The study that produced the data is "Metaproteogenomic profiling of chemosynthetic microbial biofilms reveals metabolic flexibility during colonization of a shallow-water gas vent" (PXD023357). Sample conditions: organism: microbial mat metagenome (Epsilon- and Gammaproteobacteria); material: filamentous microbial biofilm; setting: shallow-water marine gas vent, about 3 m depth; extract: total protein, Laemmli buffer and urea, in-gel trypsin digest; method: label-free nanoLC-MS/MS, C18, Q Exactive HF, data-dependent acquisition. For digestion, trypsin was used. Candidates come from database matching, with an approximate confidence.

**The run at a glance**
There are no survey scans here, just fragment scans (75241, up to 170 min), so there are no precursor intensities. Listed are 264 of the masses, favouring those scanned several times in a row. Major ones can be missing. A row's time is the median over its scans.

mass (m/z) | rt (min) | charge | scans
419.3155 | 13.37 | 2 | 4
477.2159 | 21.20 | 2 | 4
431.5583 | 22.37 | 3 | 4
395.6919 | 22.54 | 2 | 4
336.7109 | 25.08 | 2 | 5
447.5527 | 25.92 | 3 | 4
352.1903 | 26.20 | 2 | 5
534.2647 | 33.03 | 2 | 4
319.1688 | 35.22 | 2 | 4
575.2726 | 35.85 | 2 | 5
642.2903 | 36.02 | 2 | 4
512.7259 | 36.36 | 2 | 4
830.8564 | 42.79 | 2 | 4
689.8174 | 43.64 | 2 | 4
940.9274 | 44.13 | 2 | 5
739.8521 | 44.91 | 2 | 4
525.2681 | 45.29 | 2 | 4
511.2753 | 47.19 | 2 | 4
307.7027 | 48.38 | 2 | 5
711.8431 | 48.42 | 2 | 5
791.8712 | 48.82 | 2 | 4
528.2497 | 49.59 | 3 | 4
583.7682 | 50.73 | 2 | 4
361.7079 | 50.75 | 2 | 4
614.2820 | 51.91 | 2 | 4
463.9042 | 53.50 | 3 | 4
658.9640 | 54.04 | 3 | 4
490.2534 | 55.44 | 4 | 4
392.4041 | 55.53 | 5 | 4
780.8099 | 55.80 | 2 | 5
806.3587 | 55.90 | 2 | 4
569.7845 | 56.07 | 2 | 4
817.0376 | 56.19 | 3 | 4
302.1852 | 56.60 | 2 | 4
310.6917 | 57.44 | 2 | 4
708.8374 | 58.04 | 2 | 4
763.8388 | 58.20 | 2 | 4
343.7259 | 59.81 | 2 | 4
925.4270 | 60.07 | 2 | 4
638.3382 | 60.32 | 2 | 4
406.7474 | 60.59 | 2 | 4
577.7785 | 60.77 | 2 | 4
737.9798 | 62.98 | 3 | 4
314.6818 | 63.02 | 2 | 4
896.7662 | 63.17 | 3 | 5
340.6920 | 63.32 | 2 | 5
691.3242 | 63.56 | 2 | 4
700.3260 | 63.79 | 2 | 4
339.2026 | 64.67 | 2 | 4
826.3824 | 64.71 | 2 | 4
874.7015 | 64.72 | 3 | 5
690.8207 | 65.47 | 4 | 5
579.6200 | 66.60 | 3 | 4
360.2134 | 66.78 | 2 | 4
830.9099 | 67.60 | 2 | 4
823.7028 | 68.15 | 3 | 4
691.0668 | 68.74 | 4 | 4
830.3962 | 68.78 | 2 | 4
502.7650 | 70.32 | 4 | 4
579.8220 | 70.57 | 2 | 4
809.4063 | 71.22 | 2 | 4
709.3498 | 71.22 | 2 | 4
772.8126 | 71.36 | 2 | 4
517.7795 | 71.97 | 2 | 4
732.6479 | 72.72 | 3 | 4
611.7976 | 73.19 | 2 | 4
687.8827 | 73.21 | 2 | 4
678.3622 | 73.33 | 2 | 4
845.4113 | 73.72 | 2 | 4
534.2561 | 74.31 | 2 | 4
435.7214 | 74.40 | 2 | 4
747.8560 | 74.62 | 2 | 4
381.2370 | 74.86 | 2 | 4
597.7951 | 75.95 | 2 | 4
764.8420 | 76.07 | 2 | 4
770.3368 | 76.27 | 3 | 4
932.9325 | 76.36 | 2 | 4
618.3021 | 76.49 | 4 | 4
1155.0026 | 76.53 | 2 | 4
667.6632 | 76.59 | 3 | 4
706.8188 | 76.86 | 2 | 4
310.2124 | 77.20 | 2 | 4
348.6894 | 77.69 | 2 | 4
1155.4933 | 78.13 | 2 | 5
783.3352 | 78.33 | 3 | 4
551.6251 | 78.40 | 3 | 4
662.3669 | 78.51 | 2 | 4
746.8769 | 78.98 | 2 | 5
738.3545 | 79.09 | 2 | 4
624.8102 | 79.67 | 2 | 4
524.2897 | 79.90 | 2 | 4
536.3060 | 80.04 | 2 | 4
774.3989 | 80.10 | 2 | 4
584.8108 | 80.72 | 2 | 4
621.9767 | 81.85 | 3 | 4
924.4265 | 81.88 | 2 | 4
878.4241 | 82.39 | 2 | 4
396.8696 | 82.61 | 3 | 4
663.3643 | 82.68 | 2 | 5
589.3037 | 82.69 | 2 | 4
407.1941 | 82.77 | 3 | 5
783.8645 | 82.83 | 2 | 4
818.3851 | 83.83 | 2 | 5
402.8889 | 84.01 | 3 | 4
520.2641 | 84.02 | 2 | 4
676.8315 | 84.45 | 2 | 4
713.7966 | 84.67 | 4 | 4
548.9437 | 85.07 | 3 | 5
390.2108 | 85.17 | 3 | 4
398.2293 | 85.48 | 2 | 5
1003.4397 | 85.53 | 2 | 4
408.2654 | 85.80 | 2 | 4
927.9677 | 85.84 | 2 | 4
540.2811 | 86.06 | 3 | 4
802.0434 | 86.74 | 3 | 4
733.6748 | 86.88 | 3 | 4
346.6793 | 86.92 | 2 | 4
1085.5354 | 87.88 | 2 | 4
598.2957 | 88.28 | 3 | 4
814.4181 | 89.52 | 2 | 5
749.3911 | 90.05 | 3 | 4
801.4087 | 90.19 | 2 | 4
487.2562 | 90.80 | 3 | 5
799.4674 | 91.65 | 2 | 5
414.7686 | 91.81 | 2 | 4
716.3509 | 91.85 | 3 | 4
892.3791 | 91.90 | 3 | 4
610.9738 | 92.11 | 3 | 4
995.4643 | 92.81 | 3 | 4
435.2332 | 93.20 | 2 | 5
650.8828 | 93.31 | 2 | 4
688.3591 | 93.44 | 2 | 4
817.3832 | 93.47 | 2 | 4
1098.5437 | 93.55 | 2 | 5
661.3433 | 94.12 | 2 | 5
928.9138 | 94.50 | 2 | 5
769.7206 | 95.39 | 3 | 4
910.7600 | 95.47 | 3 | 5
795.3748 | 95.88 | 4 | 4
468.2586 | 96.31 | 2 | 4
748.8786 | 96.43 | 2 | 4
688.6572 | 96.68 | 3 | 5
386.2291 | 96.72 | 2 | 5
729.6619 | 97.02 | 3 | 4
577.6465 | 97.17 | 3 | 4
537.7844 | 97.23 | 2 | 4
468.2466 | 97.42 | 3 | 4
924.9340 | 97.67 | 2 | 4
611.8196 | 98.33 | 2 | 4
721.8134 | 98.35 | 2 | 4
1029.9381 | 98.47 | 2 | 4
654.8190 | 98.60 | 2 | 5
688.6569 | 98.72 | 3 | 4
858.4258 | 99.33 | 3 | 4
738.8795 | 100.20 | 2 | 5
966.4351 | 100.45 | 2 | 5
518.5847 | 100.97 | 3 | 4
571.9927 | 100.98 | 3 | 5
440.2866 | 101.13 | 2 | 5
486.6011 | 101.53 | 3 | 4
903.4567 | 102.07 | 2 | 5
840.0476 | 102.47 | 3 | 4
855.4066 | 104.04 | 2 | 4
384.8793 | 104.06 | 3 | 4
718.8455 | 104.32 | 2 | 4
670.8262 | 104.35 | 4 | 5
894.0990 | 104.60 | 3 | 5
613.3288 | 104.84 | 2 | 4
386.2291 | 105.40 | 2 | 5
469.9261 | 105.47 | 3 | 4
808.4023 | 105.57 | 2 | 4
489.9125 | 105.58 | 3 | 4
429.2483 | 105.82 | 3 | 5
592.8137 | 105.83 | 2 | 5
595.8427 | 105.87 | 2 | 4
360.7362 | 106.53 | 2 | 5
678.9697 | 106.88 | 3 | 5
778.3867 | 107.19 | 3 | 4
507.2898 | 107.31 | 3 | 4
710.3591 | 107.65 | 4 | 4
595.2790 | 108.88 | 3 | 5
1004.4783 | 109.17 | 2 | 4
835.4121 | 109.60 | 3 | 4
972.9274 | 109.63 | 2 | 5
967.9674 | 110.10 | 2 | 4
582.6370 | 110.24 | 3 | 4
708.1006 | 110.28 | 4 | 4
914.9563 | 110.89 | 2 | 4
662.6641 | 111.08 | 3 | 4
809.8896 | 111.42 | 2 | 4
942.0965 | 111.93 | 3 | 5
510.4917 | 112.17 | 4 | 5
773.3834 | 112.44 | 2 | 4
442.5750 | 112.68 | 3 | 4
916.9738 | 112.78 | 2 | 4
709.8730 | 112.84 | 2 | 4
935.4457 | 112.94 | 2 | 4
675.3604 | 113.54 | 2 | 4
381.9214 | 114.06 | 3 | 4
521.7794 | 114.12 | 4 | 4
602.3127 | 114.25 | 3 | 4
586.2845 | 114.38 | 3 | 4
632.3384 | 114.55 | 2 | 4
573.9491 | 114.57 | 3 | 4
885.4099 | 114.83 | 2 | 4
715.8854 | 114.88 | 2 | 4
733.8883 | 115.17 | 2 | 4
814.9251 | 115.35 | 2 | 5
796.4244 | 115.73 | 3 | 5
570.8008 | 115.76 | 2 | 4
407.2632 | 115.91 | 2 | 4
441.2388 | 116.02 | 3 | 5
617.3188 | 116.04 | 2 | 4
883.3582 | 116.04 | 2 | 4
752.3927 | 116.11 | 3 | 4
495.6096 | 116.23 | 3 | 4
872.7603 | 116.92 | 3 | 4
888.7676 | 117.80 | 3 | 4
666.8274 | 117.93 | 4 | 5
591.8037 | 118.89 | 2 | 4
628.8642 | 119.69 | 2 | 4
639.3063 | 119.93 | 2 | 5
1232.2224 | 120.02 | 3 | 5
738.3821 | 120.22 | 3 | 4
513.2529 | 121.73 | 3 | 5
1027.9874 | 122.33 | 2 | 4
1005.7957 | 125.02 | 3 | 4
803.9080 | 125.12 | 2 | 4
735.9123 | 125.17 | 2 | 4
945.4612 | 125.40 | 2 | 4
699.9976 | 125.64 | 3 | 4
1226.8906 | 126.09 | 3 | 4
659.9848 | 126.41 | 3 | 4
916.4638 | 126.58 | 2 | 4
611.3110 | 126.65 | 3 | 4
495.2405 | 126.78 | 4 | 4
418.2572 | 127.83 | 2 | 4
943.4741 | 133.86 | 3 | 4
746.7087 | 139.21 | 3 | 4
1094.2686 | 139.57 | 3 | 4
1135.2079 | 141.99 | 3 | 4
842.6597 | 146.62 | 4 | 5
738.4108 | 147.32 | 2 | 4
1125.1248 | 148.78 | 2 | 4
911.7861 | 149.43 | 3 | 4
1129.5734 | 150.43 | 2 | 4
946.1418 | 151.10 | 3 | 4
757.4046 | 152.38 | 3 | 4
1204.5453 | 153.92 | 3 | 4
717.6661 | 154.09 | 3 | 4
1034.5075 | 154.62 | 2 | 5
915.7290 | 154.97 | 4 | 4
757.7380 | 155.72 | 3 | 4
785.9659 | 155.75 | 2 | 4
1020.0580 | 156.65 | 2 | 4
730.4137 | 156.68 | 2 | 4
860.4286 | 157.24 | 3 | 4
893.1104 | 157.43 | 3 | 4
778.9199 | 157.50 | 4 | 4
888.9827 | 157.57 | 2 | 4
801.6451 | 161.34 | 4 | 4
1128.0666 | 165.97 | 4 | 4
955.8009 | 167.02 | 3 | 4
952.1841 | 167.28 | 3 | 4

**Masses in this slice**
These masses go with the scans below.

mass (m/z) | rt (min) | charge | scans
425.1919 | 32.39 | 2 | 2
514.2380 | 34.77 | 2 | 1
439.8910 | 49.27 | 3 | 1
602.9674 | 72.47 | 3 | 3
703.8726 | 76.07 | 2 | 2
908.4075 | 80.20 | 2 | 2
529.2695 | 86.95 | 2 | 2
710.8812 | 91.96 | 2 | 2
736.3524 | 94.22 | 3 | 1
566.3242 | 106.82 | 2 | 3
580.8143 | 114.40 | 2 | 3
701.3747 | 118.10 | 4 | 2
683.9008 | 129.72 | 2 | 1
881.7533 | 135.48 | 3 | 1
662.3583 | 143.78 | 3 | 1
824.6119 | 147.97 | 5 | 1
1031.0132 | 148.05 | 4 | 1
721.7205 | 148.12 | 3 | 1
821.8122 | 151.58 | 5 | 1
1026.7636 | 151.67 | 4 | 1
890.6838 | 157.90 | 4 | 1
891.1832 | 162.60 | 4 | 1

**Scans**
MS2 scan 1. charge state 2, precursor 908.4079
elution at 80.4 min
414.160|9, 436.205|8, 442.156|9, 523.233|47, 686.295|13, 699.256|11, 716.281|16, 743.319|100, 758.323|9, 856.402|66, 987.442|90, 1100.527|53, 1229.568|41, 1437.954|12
Candidate peptides:
1) ASGN(+0.98)QQEIM(+15.99)LGYSDSAK (confidence 45%)
2) ASGNQ(+0.98)QEIM(+15.99)LGYSDSAK (confidence 15%)
Labelled peaks for the first candidate: 987.442 = y(9) | 1100.527 = y(10) | 1229.568 = y(11) | 716.281 = b(7) | 699.256 = b(7)-NH3 | 442.156 = b(5)-NH3

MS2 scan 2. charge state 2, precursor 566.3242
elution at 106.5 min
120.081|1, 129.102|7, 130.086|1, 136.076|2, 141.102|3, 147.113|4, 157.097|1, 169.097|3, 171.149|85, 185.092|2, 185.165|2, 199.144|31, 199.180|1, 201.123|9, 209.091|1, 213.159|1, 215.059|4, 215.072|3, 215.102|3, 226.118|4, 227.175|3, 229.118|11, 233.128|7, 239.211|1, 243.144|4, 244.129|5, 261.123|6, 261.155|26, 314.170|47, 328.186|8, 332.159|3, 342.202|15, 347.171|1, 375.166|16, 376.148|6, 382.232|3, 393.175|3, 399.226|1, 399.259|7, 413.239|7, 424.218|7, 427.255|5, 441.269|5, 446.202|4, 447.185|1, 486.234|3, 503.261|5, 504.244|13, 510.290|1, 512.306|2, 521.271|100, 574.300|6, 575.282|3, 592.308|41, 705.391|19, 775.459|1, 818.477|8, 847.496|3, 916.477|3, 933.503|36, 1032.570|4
Candidate peptides:
1) VVDLLAPYNK (confidence 99%)
Labelled peaks: 521.271 = y(4) | 171.149 = a(2) | 314.170 = b(3) | 592.308 = y(5) | 933.503 = y(8) | 199.144 = b(2) | 261.155 = y(2) | 705.391 = y(6) | 375.166 = int PYN | 342.202 = int DLL | 504.244 = y(4)-NH3 | 229.118 = int DL | 201.123 = int DL-CO | 818.477 = y(7) | 328.186 = int VDL | 129.102 = y(1)-H2O | 424.218 = y(3) | 233.128 = int PY-CO | 399.259 = a(4) | 413.239 = int DLLA | 261.123 = int PY | 441.269 = int VDLL | 427.255 = b(4) | 244.129 = y(2)-NH3 | 503.261 = y(4)-H2O | 1032.570 = y(9) | 147.113 = y(1) | 243.144 = y(2)-H2O | 446.202 = int APYN | 215.102 = int VD | 575.282 = y(5)-NH3 | 332.159 = int APY | 916.477 = y(8)-NH3 | 169.097 = int AP | 141.102 = int AP-CO | 227.175 = int LL | 136.076 = imm. Y | 199.180 = int LL-CO | 130.086 = y(1)-NH3

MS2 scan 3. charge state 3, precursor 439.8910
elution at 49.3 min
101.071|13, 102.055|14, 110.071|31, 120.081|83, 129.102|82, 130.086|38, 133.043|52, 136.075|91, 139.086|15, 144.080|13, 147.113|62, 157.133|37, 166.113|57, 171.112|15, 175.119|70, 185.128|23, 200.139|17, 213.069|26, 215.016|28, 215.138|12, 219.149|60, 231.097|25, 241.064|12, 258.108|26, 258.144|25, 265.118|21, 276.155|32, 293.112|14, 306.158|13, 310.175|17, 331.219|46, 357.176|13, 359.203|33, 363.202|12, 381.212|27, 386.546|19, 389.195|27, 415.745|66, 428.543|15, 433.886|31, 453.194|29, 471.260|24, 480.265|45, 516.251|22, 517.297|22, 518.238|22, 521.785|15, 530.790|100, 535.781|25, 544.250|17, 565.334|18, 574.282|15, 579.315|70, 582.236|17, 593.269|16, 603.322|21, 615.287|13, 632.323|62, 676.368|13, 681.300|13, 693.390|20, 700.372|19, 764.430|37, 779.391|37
Candidate peptides:
1) C(+57.02)PTEVGITERR (confidence 85%)
Labelled peaks: 530.790 = y(9) 2+ | 579.315 = y(10) 2+ | 175.119 = y(1) | 415.745 = y(7) 2+ | 166.113 = y(2) 2+ | 133.043 = a(1) | 331.219 = y(2) | 480.265 = y(8) 2+ | 433.886 = precursor-H2O 3+ | 471.260 = y(8)-H2O 2+ | 386.546 = y(10) 3+ | 521.785 = y(9)-H2O 2+ | 102.055 = imm. E

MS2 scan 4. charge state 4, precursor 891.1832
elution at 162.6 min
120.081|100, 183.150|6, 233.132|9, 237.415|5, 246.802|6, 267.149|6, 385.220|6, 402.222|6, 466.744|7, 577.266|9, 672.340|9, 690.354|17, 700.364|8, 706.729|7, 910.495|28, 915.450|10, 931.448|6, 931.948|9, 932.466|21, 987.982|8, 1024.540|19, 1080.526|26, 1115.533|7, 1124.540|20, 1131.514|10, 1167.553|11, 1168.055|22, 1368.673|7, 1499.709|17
Candidate peptides:
1) M(+15.99)ITNTILEFFSSGQLSQFMDQTNPLSEVTHK as its M+2 isotope (confidence 90%)
Labelled peaks: 120.081 = imm. F | 910.495 = y(8) | 1080.526 = y(19) 2+ | 1168.055 = y(21) 2+ 13C | 932.466 = b(8) | 1024.540 = y(9) | 690.354 = b(6) | 1499.709 = y(13) | 1167.553 = y(21) 2+ | 915.450 = b(8)-NH3 | 672.340 = b(6)-H2O | 577.266 = b(5) | 233.132 = a(2) | 931.948 = y(16) 2+ 13C | 987.982 = y(17) 2+ | 700.364 = y(6) | 1115.533 = y(20)-NH3 2+ | 1368.673 = y(12) | 931.448 = y(16) 2+ | 385.220 = y(3) | 267.149 = y(2)-NH3

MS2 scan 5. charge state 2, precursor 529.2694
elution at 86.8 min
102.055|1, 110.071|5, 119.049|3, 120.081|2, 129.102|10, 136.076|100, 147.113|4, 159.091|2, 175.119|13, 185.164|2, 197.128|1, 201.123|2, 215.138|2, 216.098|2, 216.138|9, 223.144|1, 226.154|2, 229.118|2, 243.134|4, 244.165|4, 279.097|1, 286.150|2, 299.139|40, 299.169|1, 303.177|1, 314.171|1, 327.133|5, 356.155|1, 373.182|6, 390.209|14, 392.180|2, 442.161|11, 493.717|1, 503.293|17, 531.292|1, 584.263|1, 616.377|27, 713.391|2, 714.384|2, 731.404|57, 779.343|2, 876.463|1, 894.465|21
Candidate peptides:
1) YYDLLSQR (confidence 99%)
Labelled peaks: 136.076 = imm. Y | 731.404 = y(6) | 299.139 = a(2) | 616.377 = y(5) | 894.465 = y(7) | 503.293 = y(4) | 390.209 = y(3) | 175.119 = y(1) | 442.161 = b(3) | 373.182 = y(3)-NH3 | 327.133 = b(2) | 713.391 = y(6)-H2O | 216.098 = int SQ | 286.150 = y(2)-NH3 | 392.180 = int YDL | 201.123 = int LS | 229.118 = int DL | 279.097 = int YD | 876.463 = y(7)-H2O | 303.177 = y(2)

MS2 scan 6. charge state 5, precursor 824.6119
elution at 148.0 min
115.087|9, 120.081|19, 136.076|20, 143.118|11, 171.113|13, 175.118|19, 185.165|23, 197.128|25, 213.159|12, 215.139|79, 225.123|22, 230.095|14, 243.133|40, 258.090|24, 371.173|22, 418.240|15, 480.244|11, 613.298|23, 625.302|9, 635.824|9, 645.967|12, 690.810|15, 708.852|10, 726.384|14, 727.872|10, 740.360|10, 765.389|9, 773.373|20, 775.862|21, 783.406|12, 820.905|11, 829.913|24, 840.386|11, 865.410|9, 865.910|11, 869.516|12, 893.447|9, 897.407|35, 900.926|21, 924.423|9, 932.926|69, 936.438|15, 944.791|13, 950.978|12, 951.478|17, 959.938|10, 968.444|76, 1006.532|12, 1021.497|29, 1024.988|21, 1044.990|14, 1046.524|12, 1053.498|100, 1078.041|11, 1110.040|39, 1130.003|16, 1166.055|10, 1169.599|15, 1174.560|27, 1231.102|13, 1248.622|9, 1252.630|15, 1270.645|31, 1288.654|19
Candidate peptides:
1) ELGPTYIHLYTPC(+57.02)ILEIGLAANEGLWEM(+15.99)KEQDKDR (confidence 90%)
Labelled peaks: 1053.498 = y(18) 2+ | 215.139 = a(2) | 968.444 = y(16) 2+ | 932.926 = y(15) 2+ | 243.133 = b(2) | 1110.040 = y(19) 2+ | 897.407 = y(14) 2+ | 1270.645 = b(11)-H2O | 1021.497 = y(18)-CH4SO 2+ | 1174.560 = y(20) 2+ | 258.090 = int PC(+57.02) | 829.913 = b(14) 2+ | 613.298 = int PC(+57.02)ILE | 371.173 = int PC(+57.02)I | 225.123 = b(2)-H2O | 1024.988 = y(17) 2+ | 900.926 = y(15)-CH4SO 2+ | 775.862 = y(12) 2+ | 773.373 = b(13) 2+ | 136.076 = imm. Y | 1288.654 = b(11) | 175.118 = y(1) | 951.478 = b(16) 2+ 13C | 690.810 = y(10) 2+ | 1169.599 = b(10)-H2O | 418.240 = y(3) | 726.384 = int PC(+57.02)ILEI | 1044.990 = y(18)-NH3 2+ | 230.095 = int PC(+57.02)-CO | 1231.102 = y(21) 2+ | 171.113 = int LG | 950.978 = b(16) 2+ | 1006.532 = b(9)-H2O | 645.967 = y(16) 3+ | 1078.041 = y(19)-CH4SO 2+ | 143.118 = int LG-CO | 820.905 = b(14)-H2O 2+ | 840.386 = y(13) 2+ | 480.244 = b(5)-H2O | 865.910 = y(14)-CH4SO 2+ 13C | 740.360 = y(19) 3+ | 959.938 = y(16)-NH3 2+ | 1166.055 = y(20)-NH3 2+ | 635.824 = b(11)-H2O 2+ | 893.447 = b(8)-H2O | 865.410 = y(14)-CH4SO 2+

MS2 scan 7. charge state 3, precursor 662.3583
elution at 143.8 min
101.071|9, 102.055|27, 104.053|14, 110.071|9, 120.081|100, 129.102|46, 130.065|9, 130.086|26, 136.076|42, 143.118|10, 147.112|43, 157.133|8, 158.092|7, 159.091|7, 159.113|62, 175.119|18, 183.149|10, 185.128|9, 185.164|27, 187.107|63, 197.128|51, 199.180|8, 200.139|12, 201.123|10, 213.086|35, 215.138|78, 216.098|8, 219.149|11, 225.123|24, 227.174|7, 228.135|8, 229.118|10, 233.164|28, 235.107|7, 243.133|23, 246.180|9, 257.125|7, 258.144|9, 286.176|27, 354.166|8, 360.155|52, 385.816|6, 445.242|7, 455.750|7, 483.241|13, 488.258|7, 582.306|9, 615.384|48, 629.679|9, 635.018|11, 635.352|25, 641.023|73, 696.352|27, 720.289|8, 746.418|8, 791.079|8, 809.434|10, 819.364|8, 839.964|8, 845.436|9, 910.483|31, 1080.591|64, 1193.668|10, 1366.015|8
Candidate peptides:
1) SVVFPDFIGLTINVHNGR (confidence 99%)
Labelled peaks: 120.081 = imm. F | 1080.591 = y(10) | 187.107 = b(2) | 159.113 = a(2) | 360.155 = int FPD | 910.483 = y(8) | 286.176 = b(3) | 696.352 = y(6) | 175.119 = y(1) | 483.241 = y(4) | 1193.668 = y(11) | 809.434 = y(7) | 110.071 = imm. H | 582.306 = y(5) | 455.750 = y(8) 2+ | 158.092 = y(1)-NH3

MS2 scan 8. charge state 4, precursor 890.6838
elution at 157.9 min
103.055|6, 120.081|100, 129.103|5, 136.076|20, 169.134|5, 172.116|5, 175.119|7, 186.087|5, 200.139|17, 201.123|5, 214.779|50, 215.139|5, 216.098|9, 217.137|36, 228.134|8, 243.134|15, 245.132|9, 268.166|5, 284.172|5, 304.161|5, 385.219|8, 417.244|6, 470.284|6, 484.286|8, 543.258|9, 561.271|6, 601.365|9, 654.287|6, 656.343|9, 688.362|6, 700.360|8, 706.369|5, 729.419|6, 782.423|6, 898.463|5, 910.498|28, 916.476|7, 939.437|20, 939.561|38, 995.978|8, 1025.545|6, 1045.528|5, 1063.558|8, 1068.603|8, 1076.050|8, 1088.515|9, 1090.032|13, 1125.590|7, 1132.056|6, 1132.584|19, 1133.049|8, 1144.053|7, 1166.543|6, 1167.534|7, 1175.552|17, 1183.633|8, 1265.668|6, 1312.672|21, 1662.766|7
Candidate peptides:
1) MITNTILEFFSSGQLSQFM(+15.99)DQTNPLSEVTHK (confidence 99%)
Labelled peaks: 120.081 = imm. F | 217.137 = a(2) | 910.498 = y(8) | 939.437 = y(16) 2+ | 1175.552 = y(21) 2+ | 243.134 = int LE | 216.098 = int TN | 245.132 = b(2) | 1088.515 = y(19) 2+ | 543.258 = b(5)-H2O | 656.343 = b(6)-H2O | 995.978 = y(17) 2+ | 700.360 = y(6) | 484.286 = y(4) | 1063.558 = b(9) | 385.219 = y(3) | 1125.590 = y(10) | 1662.766 = y(14) | 916.476 = b(8) | 561.271 = b(5) | 1166.543 = y(21)-H2O 2+ | 1045.528 = b(9)-H2O | 898.463 = b(8)-H2O | 215.139 = int IT | 129.103 = y(1)-H2O | 284.172 = y(2) | 201.123 = int LS | 186.087 = int GQ

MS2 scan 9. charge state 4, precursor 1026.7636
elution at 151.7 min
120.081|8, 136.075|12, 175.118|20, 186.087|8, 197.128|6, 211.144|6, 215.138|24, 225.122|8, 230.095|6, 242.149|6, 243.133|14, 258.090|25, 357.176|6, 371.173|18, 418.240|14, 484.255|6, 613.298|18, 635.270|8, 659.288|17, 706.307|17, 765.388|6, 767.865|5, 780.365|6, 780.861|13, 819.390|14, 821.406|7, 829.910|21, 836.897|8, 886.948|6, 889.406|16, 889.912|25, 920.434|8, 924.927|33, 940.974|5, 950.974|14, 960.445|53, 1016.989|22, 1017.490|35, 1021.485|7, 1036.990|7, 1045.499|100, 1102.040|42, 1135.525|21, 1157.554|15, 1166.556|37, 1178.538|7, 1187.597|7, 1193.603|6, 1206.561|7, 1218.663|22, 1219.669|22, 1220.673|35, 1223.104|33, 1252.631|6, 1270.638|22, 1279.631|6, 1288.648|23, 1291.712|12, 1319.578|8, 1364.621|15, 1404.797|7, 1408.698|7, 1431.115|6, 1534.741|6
Candidate peptides:
1) ELGPTYIHLYTPC(+57.02)ILEIGLAANEGLWEMKEQDKDR as its M+1 isotope (confidence 99%)
Labelled peaks: 1045.499 = y(18) 2+ | 960.445 = y(16) 2+ | 1102.040 = y(19) 2+ | 1166.556 = y(20) 2+ | 1017.490 = y(17) 2+ 13C | 1223.104 = y(21) 2+ | 924.927 = y(15) 2+ | 889.912 = y(14) 2+ 13C | 258.090 = int PC(+57.02) | 215.138 = a(2) | 1288.648 = b(11) | 1270.638 = b(11)-H2O | 1016.989 = y(17) 2+ | 829.910 = b(14) 2+ | 175.118 = y(1) | 371.173 = int PC(+57.02)I | 613.298 = int PC(+57.02)ILE | 889.406 = y(14) 2+ | 1157.554 = y(20)-H2O 2+ | 1364.621 = y(10) | 418.240 = y(3) | 243.133 = b(2) | 950.974 = b(16) 2+ | 136.075 = imm. Y | 225.122 = b(2)-H2O | 186.087 = int AN | 1178.538 = y(9) | 1187.597 = b(10) | 1036.990 = y(18)-NH3 2+ | 1534.741 = y(12) | 1279.631 = y(22) 2+ | 242.149 = int GLA | 484.255 = int PC(+57.02)IL | 230.095 = int PC(+57.02)-CO | 767.865 = y(12) 2+

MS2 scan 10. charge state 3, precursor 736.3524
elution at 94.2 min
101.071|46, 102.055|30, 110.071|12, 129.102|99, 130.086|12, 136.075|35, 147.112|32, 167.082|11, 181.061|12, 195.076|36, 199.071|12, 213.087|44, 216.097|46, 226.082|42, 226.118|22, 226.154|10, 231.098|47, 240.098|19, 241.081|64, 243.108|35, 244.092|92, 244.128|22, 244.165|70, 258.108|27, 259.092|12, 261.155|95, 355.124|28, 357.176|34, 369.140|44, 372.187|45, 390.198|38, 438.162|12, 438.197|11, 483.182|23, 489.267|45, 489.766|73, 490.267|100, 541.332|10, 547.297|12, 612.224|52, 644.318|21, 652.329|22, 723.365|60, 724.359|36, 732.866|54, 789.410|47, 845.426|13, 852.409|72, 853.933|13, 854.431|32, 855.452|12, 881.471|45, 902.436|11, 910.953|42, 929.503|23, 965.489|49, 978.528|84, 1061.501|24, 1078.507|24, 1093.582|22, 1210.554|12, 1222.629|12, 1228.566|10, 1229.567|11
Candidate peptides:
1) EEQNELNQEKIEAYVENK (confidence 99%)
Labelled peaks: 129.102 = y(1)-H2O | 261.155 = y(2) | 852.409 = y(7) | 241.081 = b(2)-H2O | 723.365 = y(6) | 732.866 = y(12) 2+ | 612.224 = b(5)-H2O | 965.489 = y(8) | 789.410 = y(13) 2+ | 231.098 = a(2) | 101.071 = imm. Q | 372.187 = y(3)-H2O | 489.267 = y(4) | 369.140 = b(3)-H2O | 910.953 = y(15) 2+ | 390.198 = y(3) | 724.359 = y(12)-NH3 2+ | 243.108 = int QN | 136.075 = imm. Y | 147.112 = y(1) | 102.055 = a(1) | 258.108 = int EQ | 483.182 = b(4)-H2O | 652.329 = y(5) | 1093.582 = y(9) | 244.128 = y(2)-NH3 | 240.098 = int EQ-H2O | 845.426 = y(14)-NH3 2+ | 853.933 = y(14) 2+ | 130.086 = y(1)-NH3 | 547.297 = y(9) 2+ | 1222.629 = y(10) | 259.092 = b(2) | 902.436 = y(15)-NH3 2+
Probably mixed in: NELGIEHTTTMPPENPSLPK (3+), giving 244.092 = b(2) | 244.165 = y(2) | 357.176 = b(3) | 541.332 = y(5) | 881.471 = y(8) | 978.528 = y(9)

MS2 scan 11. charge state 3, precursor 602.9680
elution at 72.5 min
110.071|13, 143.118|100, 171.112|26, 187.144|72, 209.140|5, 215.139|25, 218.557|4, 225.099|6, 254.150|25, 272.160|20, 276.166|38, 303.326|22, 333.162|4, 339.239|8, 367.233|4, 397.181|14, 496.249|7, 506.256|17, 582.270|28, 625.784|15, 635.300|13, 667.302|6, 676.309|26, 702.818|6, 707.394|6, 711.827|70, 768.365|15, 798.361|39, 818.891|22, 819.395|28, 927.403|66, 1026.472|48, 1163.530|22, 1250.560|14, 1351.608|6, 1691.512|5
Candidate peptides:
1) GITIATSHVEYETETR (confidence 99%)
Labelled peaks: 143.118 = a(2) | 187.144 = int IT-CO | 711.827 = y(12) 2+ | 927.403 = y(7) | 1026.472 = y(8) | 798.361 = y(6) | 276.166 = y(2) | 819.395 = y(14) 2+ 13C | 582.270 = y(9) 2+ | 676.309 = y(11) 2+ | 171.112 = b(2) | 254.150 = b(3)-H2O | 215.139 = int IT | 818.891 = y(14) 2+ | 1163.530 = y(9) | 272.160 = b(3) | 506.256 = y(4) | 768.365 = y(13) 2+ | 625.784 = y(10) 2+ | 397.181 = int ATSH | 1250.560 = y(10) | 110.071 = imm. H | 635.300 = y(5) | 702.818 = y(12)-H2O 2+ | 1351.608 = y(11) | 667.302 = y(11)-H2O 2+ | 225.099 = int SH | 367.233 = b(4)-H2O

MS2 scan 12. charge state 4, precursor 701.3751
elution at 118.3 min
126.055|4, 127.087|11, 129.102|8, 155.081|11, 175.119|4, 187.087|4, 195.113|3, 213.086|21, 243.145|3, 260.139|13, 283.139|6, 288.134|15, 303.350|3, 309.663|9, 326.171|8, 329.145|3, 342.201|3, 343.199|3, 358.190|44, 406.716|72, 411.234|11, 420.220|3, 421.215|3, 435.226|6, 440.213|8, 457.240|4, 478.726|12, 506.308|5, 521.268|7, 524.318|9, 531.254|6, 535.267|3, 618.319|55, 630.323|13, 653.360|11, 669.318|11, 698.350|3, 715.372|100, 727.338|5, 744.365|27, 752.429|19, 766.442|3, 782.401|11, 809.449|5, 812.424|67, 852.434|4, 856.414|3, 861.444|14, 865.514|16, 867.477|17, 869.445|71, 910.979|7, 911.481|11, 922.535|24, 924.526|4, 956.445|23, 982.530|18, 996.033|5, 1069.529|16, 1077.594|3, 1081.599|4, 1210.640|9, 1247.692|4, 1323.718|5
Candidate peptides:
1) TWKDVN(-17.03)ADLPEVKIEVLGPPPTSGTR (confidence 40%)
Labelled peaks: 715.372 = y(7) | 406.716 = y(8) 2+ | 869.445 = y(9) | 812.424 = y(8) | 618.319 = y(6) | 358.190 = y(7) 2+ | 982.530 = y(10) | 288.134 = b(2) | 861.444 = b(15) 2+ | 260.139 = a(2) | 630.323 = b(5) | 127.087 = int GP-CO | 155.081 = int GP | 911.481 = b(16) 2+ 13C | 653.360 = y(13)-H2O 2+ | 309.663 = y(6) 2+ | 1210.640 = y(12) | 440.213 = int KDVN(-17.03) | 326.171 = int DLP | 910.979 = b(16) 2+ | 521.268 = y(5) | 435.226 = y(9) 2+ | 531.254 = b(4) | 727.338 = b(6) | 996.033 = b(18) 2+ | 1323.718 = y(13) | 1081.599 = y(11) | 175.119 = y(1) | 698.350 = y(7)-NH3 | 420.220 = y(4) | 195.113 = int PP | 343.199 = int KDV | 342.201 = int IEV

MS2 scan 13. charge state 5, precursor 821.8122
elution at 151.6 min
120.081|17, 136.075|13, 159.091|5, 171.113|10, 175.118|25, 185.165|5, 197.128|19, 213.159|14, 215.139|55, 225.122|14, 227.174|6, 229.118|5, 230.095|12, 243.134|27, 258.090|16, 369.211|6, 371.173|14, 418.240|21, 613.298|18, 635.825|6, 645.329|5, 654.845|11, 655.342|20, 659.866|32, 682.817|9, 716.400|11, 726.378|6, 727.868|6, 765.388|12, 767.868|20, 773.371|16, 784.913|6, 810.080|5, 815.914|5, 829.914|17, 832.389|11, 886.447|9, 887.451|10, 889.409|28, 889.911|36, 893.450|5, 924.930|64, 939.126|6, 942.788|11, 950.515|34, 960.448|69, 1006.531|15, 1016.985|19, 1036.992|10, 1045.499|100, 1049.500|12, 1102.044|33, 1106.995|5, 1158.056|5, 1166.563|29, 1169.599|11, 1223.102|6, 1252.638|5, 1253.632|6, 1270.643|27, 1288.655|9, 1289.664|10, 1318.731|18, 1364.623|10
Candidate peptides:
1) ELGPTYIHLYTPC(+57.02)ILEIGLAANEGLWEMKEQDKDR as its M+2 isotope (confidence 99%)
Labelled peaks: 1045.499 = y(18) 2+ | 960.448 = y(16) 2+ | 924.930 = y(15) 2+ | 215.139 = a(2) | 889.911 = y(14) 2+ 13C | 1102.044 = y(19) 2+ | 1166.563 = y(20) 2+ | 889.409 = y(14) 2+ | 243.134 = b(2) | 1270.643 = b(11)-H2O | 175.118 = y(1) | 418.240 = y(3) | 767.868 = y(12) 2+ | 1016.985 = y(17) 2+ | 613.298 = int PC(+57.02)ILE | 829.914 = b(14) 2+ | 773.371 = b(13) 2+ | 258.090 = int PC(+57.02) | 1006.531 = b(9)-H2O | 225.122 = b(2)-H2O | 371.173 = int PC(+57.02)I | 136.075 = imm. Y | 1049.500 = y(8) | 230.095 = int PC(+57.02)-CO | 832.389 = y(13) 2+ | 1169.599 = b(10)-H2O | 171.113 = int LG | 1036.992 = y(18)-NH3 2+ | 1289.664 = b(11) 13C | 1364.623 = y(10) | 1288.655 = b(11) | 682.817 = y(10) 2+ | 939.126 = y(24) 3+ | 369.211 = int LGPT | 635.825 = b(11)-H2O 2+ | 227.174 = int IL | 1223.102 = y(21) 2+ | 1158.056 = y(20)-NH3 2+ | 893.450 = b(8)-H2O | 159.091 = imm. W

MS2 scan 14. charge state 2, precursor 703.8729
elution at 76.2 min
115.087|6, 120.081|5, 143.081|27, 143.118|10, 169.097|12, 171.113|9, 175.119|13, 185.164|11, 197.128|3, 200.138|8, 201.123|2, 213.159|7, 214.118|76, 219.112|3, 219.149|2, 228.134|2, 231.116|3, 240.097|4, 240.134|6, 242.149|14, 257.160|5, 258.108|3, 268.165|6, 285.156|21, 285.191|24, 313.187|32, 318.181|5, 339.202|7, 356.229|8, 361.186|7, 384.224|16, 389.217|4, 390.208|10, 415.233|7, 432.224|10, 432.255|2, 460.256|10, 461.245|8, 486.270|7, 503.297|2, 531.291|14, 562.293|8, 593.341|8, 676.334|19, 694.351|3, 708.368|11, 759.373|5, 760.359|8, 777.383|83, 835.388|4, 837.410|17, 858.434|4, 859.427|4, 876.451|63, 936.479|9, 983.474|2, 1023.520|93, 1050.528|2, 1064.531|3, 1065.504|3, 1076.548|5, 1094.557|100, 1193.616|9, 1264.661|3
Candidate peptides:
1) AAAVAFVTNTASQR (confidence 99%)
Labelled peaks: 1094.557 = y(10) | 1023.520 = y(9) | 777.383 = y(7) | 214.118 = b(3) | 876.451 = y(8) | 313.187 = b(4) | 143.081 = b(2) | 285.191 = a(4) | 676.334 = y(6) | 384.224 = b(5) | 531.291 = b(6) | 242.149 = int AAV | 175.119 = y(1) | 143.118 = int AV-CO | 390.208 = y(3) | 1193.616 = y(11) | 171.113 = int AV | 760.359 = y(7)-NH3 | 562.293 = y(5) | 356.229 = a(5) | 461.245 = y(4) | 115.087 = a(2) | 318.181 = int VAF | 759.373 = y(7)-H2O | 120.081 = imm. F | 1076.548 = y(10)-H2O | 859.427 = y(8)-NH3 | 858.434 = y(8)-H2O | 389.217 = int AVAF | 219.112 = int AF | 1264.661 = y(12) | 503.297 = a(6) | 201.123 = int VT

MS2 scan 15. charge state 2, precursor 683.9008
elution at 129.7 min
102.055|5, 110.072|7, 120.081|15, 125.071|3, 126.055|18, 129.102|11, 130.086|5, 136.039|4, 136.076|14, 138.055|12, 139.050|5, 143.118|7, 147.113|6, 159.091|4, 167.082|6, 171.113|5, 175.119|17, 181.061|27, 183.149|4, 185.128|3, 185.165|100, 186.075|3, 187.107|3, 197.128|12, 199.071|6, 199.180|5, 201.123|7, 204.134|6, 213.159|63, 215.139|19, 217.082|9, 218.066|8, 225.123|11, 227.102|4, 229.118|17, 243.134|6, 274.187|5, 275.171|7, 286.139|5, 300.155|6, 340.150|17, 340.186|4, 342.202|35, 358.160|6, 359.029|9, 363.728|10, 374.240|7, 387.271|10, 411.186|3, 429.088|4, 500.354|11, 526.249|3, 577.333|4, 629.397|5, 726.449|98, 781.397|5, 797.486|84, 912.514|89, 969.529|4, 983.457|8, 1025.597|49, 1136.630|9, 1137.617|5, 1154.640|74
Candidate peptides:
1) LVELDAPEIIVR (confidence 99%)
Labelled peaks: 185.165 = a(2) | 726.449 = y(6) | 912.514 = y(8) | 797.486 = y(7) | 1154.640 = y(10) | 213.159 = b(2) | 1025.597 = y(9) | 342.202 = b(3) | 215.139 = int EL-CO | 340.150 = int ELD-H2O | 175.119 = y(1) | 229.118 = int VE | 500.354 = y(4) | 225.123 = int EL-H2O | 363.728 = y(6) 2+ | 387.271 = y(3) | 1136.630 = y(10)-H2O | 201.123 = int VE-CO | 243.134 = int EL | 358.160 = int ELD | 300.155 = int LDA | 1137.617 = y(10)-NH3 | 274.187 = y(2) | 629.397 = y(5) | 102.055 = imm. E | 340.186 = int PEI | 227.102 = int PE

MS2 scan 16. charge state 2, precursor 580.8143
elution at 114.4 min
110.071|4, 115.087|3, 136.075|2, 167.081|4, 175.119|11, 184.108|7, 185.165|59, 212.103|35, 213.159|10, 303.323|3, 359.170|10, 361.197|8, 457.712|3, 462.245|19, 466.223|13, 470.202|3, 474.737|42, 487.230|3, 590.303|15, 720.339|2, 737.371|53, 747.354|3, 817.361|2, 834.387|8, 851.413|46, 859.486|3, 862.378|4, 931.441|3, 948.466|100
Candidate peptides:
1) VIPNFQTWR (confidence 99%)
Labelled peaks: 948.466 = y(7) | 185.165 = a(2) | 737.371 = y(5) | 851.413 = y(6) | 474.737 = y(7) 2+ | 212.103 = int PN | 462.245 = y(3) | 590.303 = y(4) | 466.223 = y(7)-NH3 2+ | 175.119 = y(1) | 359.170 = int PNF | 213.159 = b(2) | 361.197 = y(2) | 834.387 = y(6)-NH3 | 184.108 = int PN-CO | 931.441 = y(7)-NH3 | 487.230 = int PNFQ | 720.339 = y(5)-NH3

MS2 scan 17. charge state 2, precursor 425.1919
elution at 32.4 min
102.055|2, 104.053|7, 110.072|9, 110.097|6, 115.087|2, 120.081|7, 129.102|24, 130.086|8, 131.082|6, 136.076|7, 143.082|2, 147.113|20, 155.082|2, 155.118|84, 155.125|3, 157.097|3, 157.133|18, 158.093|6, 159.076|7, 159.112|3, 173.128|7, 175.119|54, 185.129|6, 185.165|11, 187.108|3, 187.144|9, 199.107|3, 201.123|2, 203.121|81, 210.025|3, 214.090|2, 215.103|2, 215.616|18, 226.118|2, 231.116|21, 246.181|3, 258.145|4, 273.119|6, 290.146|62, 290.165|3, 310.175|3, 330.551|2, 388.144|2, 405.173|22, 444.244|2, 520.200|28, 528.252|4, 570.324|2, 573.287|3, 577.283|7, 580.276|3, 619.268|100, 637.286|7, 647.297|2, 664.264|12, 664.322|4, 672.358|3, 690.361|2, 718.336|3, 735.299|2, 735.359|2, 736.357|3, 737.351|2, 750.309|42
Candidate peptides:
1) VMVDDN(+0.98)R (confidence 99%)
Labelled peaks: 619.268 = y(5) | 203.121 = a(2) | 290.146 = y(2) | 175.119 = y(1) | 750.309 = y(6) | 520.200 = y(4) | 405.173 = y(3) | 231.116 = b(2) | 104.053 = imm. M | 273.119 = y(2)-NH3 | 158.093 = y(1)-NH3 | 187.108 = int VD-CO | 388.144 = y(3)-NH3 | 215.103 = int VD

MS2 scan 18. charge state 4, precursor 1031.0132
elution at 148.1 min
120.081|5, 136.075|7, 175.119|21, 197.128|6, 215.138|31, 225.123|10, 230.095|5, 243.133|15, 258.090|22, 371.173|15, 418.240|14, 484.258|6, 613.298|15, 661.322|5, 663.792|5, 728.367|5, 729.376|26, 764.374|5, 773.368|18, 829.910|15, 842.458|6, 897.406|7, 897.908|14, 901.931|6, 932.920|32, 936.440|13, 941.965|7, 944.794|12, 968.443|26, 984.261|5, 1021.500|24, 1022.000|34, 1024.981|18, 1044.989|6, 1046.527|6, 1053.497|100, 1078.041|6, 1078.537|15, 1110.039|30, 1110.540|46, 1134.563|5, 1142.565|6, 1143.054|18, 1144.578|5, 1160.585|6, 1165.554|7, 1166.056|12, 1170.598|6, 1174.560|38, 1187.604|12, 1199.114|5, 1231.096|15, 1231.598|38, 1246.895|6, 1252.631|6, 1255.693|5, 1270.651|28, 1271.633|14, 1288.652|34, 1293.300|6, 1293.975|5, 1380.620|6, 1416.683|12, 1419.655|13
Candidate peptides:
1) ELGPTYIHLYTPC(+57.02)ILEIGLAANEGLWEM(+15.99)KEQDKDR as its M+2 isotope (confidence 95%)
Labelled peaks: 1053.497 = y(18) 2+ | 1110.540 = y(19) 2+ 13C | 1231.598 = y(21) 2+ 13C | 1174.560 = y(20) 2+ | 1288.652 = b(11) | 1022.000 = y(18)-CH4SO 2+ 13C | 932.920 = y(15) 2+ | 215.138 = a(2) | 1110.039 = y(19) 2+ | 1270.651 = b(11)-H2O | 968.443 = y(16) 2+ | 1021.500 = y(18)-CH4SO 2+ | 258.090 = int PC(+57.02) | 175.119 = y(1) | 1024.981 = y(17) 2+ | 773.368 = b(13) 2+ | 371.173 = int PC(+57.02)I | 1078.537 = y(19)-CH4SO 2+ 13C | 1231.096 = y(21) 2+ | 613.298 = int PC(+57.02)ILE | 243.133 = b(2) | 829.910 = b(14) 2+ | 897.908 = y(14) 2+ 13C | 418.240 = y(3) | 936.440 = y(16)-CH4SO 2+ | 1187.604 = b(10) | 1166.056 = y(20)-NH3 2+ | 225.123 = b(2)-H2O | 136.075 = imm. Y | 941.965 = b(16)-H2O 2+ | 1165.554 = y(20)-H2O 2+ | 897.406 = y(14) 2+ | 1078.041 = y(19)-CH4SO 2+ | 1380.620 = y(10) | 1044.989 = y(18)-NH3 2+ | 1142.565 = y(20)-CH4SO 2+ | 484.258 = int PC(+57.02)IL | 230.095 = int PC(+57.02)-CO | 661.322 = b(6) | 764.374 = b(13)-H2O 2+

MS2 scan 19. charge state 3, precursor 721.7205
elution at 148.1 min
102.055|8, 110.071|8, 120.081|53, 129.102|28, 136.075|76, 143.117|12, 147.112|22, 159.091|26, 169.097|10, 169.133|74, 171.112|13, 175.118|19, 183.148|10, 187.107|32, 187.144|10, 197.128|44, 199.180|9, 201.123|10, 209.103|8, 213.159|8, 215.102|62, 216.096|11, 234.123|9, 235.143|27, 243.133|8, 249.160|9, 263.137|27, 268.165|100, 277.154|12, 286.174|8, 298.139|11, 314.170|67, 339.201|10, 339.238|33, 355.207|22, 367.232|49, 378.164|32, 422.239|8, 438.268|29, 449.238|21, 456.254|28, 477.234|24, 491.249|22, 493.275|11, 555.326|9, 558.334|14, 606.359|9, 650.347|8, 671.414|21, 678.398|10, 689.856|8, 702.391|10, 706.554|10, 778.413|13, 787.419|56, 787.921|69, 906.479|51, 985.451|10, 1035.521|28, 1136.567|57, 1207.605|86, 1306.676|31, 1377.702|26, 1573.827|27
Candidate peptides:
1) VDVYIPVAVATEGFFVTHAK (confidence 99%)
Labelled peaks: 268.165 = int PVA | 1207.605 = y(11) | 136.075 = imm. Y | 169.133 = int PV-CO | 787.921 = y(15) 2+ 13C | 314.170 = b(3) | 215.102 = b(2) | 1136.567 = y(10) | 787.419 = y(15) 2+ | 120.081 = imm. F | 906.479 = y(8) | 367.232 = int PVAV | 197.128 = int PV | 378.164 = int DVY | 187.107 = a(2) | 1306.676 = y(12) | 438.268 = int PVAVA | 456.254 = y(4) | 129.102 = y(1)-H2O | 1035.521 = y(9) | 235.143 = int VY-CO | 263.137 = int VY | 1573.827 = y(15) | 1377.702 = y(13) | 477.234 = b(4) | 491.249 = int DVYI | 355.207 = y(3) | 147.112 = y(1) | 449.238 = a(4) | 171.112 = int VA | 778.413 = y(15)-H2O 2+ | 277.154 = int YI | 143.117 = int VA-CO | 702.391 = y(6) | 201.123 = y(2)-NH3 | 555.326 = y(5) | 249.160 = int YI-CO | 110.071 = imm. H | 286.174 = a(3) | 102.055 = imm. E | 209.103 = int HA

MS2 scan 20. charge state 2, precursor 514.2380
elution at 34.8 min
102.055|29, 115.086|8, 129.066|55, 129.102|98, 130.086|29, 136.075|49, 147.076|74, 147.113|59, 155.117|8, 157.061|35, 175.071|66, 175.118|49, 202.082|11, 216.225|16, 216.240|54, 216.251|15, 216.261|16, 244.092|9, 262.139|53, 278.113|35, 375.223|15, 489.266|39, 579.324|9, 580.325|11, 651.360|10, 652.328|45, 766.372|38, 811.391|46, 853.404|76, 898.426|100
Candidate peptides:
1) SSSNYNLDK (confidence 99%)
Labelled peaks: 129.102 = y(1)-H2O | 853.404 = y(7) | 147.076 = a(2) | 175.071 = b(2) | 147.113 = y(1) | 262.139 = y(2) | 136.075 = imm. Y | 652.328 = y(5) | 489.266 = y(4) | 766.372 = y(6) | 157.061 = b(2)-H2O | 278.113 = int NY | 130.086 = y(1)-NH3 | 375.223 = y(3) | 202.082 = int SN | 244.092 = b(3)-H2O

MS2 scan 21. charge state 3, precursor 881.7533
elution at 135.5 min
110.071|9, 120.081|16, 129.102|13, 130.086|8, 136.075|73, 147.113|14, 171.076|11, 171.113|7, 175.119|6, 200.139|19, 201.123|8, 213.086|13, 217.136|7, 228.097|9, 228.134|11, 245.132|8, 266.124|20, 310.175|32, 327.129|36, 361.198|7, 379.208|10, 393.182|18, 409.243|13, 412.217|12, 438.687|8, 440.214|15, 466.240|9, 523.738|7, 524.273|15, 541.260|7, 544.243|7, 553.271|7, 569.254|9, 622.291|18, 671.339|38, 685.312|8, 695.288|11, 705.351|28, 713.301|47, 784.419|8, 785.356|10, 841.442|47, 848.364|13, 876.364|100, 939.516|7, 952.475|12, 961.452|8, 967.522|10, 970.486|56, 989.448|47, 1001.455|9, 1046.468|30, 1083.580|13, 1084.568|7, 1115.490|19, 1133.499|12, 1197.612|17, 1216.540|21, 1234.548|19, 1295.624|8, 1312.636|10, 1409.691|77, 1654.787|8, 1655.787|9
Candidate peptides: no reliable match

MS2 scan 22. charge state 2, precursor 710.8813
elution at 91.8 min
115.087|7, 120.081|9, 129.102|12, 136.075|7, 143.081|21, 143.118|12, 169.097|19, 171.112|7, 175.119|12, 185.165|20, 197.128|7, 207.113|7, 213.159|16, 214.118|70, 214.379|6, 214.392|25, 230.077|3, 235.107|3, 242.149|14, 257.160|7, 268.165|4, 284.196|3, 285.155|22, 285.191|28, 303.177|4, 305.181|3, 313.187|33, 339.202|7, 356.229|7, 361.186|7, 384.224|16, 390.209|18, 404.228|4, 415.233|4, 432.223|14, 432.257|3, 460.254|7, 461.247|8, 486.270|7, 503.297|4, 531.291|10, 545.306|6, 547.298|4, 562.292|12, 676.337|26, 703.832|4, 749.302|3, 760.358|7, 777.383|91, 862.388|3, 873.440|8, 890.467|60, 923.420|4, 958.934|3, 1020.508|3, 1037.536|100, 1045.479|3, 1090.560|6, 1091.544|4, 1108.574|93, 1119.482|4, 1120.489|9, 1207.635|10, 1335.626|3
Candidate peptides: no reliable match

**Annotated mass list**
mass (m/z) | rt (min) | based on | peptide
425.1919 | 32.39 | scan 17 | VMVDDN(+0.98)R
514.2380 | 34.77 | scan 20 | SSSNYNLDK
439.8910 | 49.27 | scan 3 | C(+57.02)PTEVGITERR
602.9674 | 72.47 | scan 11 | GITIATSHVEYETETR
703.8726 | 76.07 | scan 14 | AAAVAFVTNTASQR
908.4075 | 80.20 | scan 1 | ASGN(+0.98)QQEIM(+15.99)LGYSDSAK (only a guess)
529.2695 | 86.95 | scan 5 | YYDLLSQR
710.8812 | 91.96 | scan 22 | unknown
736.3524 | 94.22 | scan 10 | EEQNELNQEKIEAYVENK
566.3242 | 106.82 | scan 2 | VVDLLAPYNK
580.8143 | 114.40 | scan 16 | VIPNFQTWR
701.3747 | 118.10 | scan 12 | TWKDVN(-17.03)ADLPEVKIEVLGPPPTSGTR (only a guess)
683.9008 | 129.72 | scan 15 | LVELDAPEIIVR
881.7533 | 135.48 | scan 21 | unknown
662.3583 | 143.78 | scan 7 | SVVFPDFIGLTINVHNGR
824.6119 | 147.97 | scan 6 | ELGPTYIHLYTPC(+57.02)ILEIGLAANEGLWEM(+15.99)KEQDKDR
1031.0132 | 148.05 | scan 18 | ELGPTYIHLYTPC(+57.02)ILEIGLAANEGLWEM(+15.99)KEQDKDR as its M+2 isotope
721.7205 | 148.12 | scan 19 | VDVYIPVAVATEGFFVTHAK
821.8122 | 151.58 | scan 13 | ELGPTYIHLYTPC(+57.02)ILEIGLAANEGLWEMKEQDKDR as its M+2 isotope
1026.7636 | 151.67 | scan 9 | ELGPTYIHLYTPC(+57.02)ILEIGLAANEGLWEMKEQDKDR as its M+1 isotope
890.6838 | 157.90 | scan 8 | MITNTILEFFSSGQLSQFM(+15.99)DQTNPLSEVTHK
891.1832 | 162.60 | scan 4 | M(+15.99)ITNTILEFFSSGQLSQFMDQTNPLSEVTHK as its M+2 isotope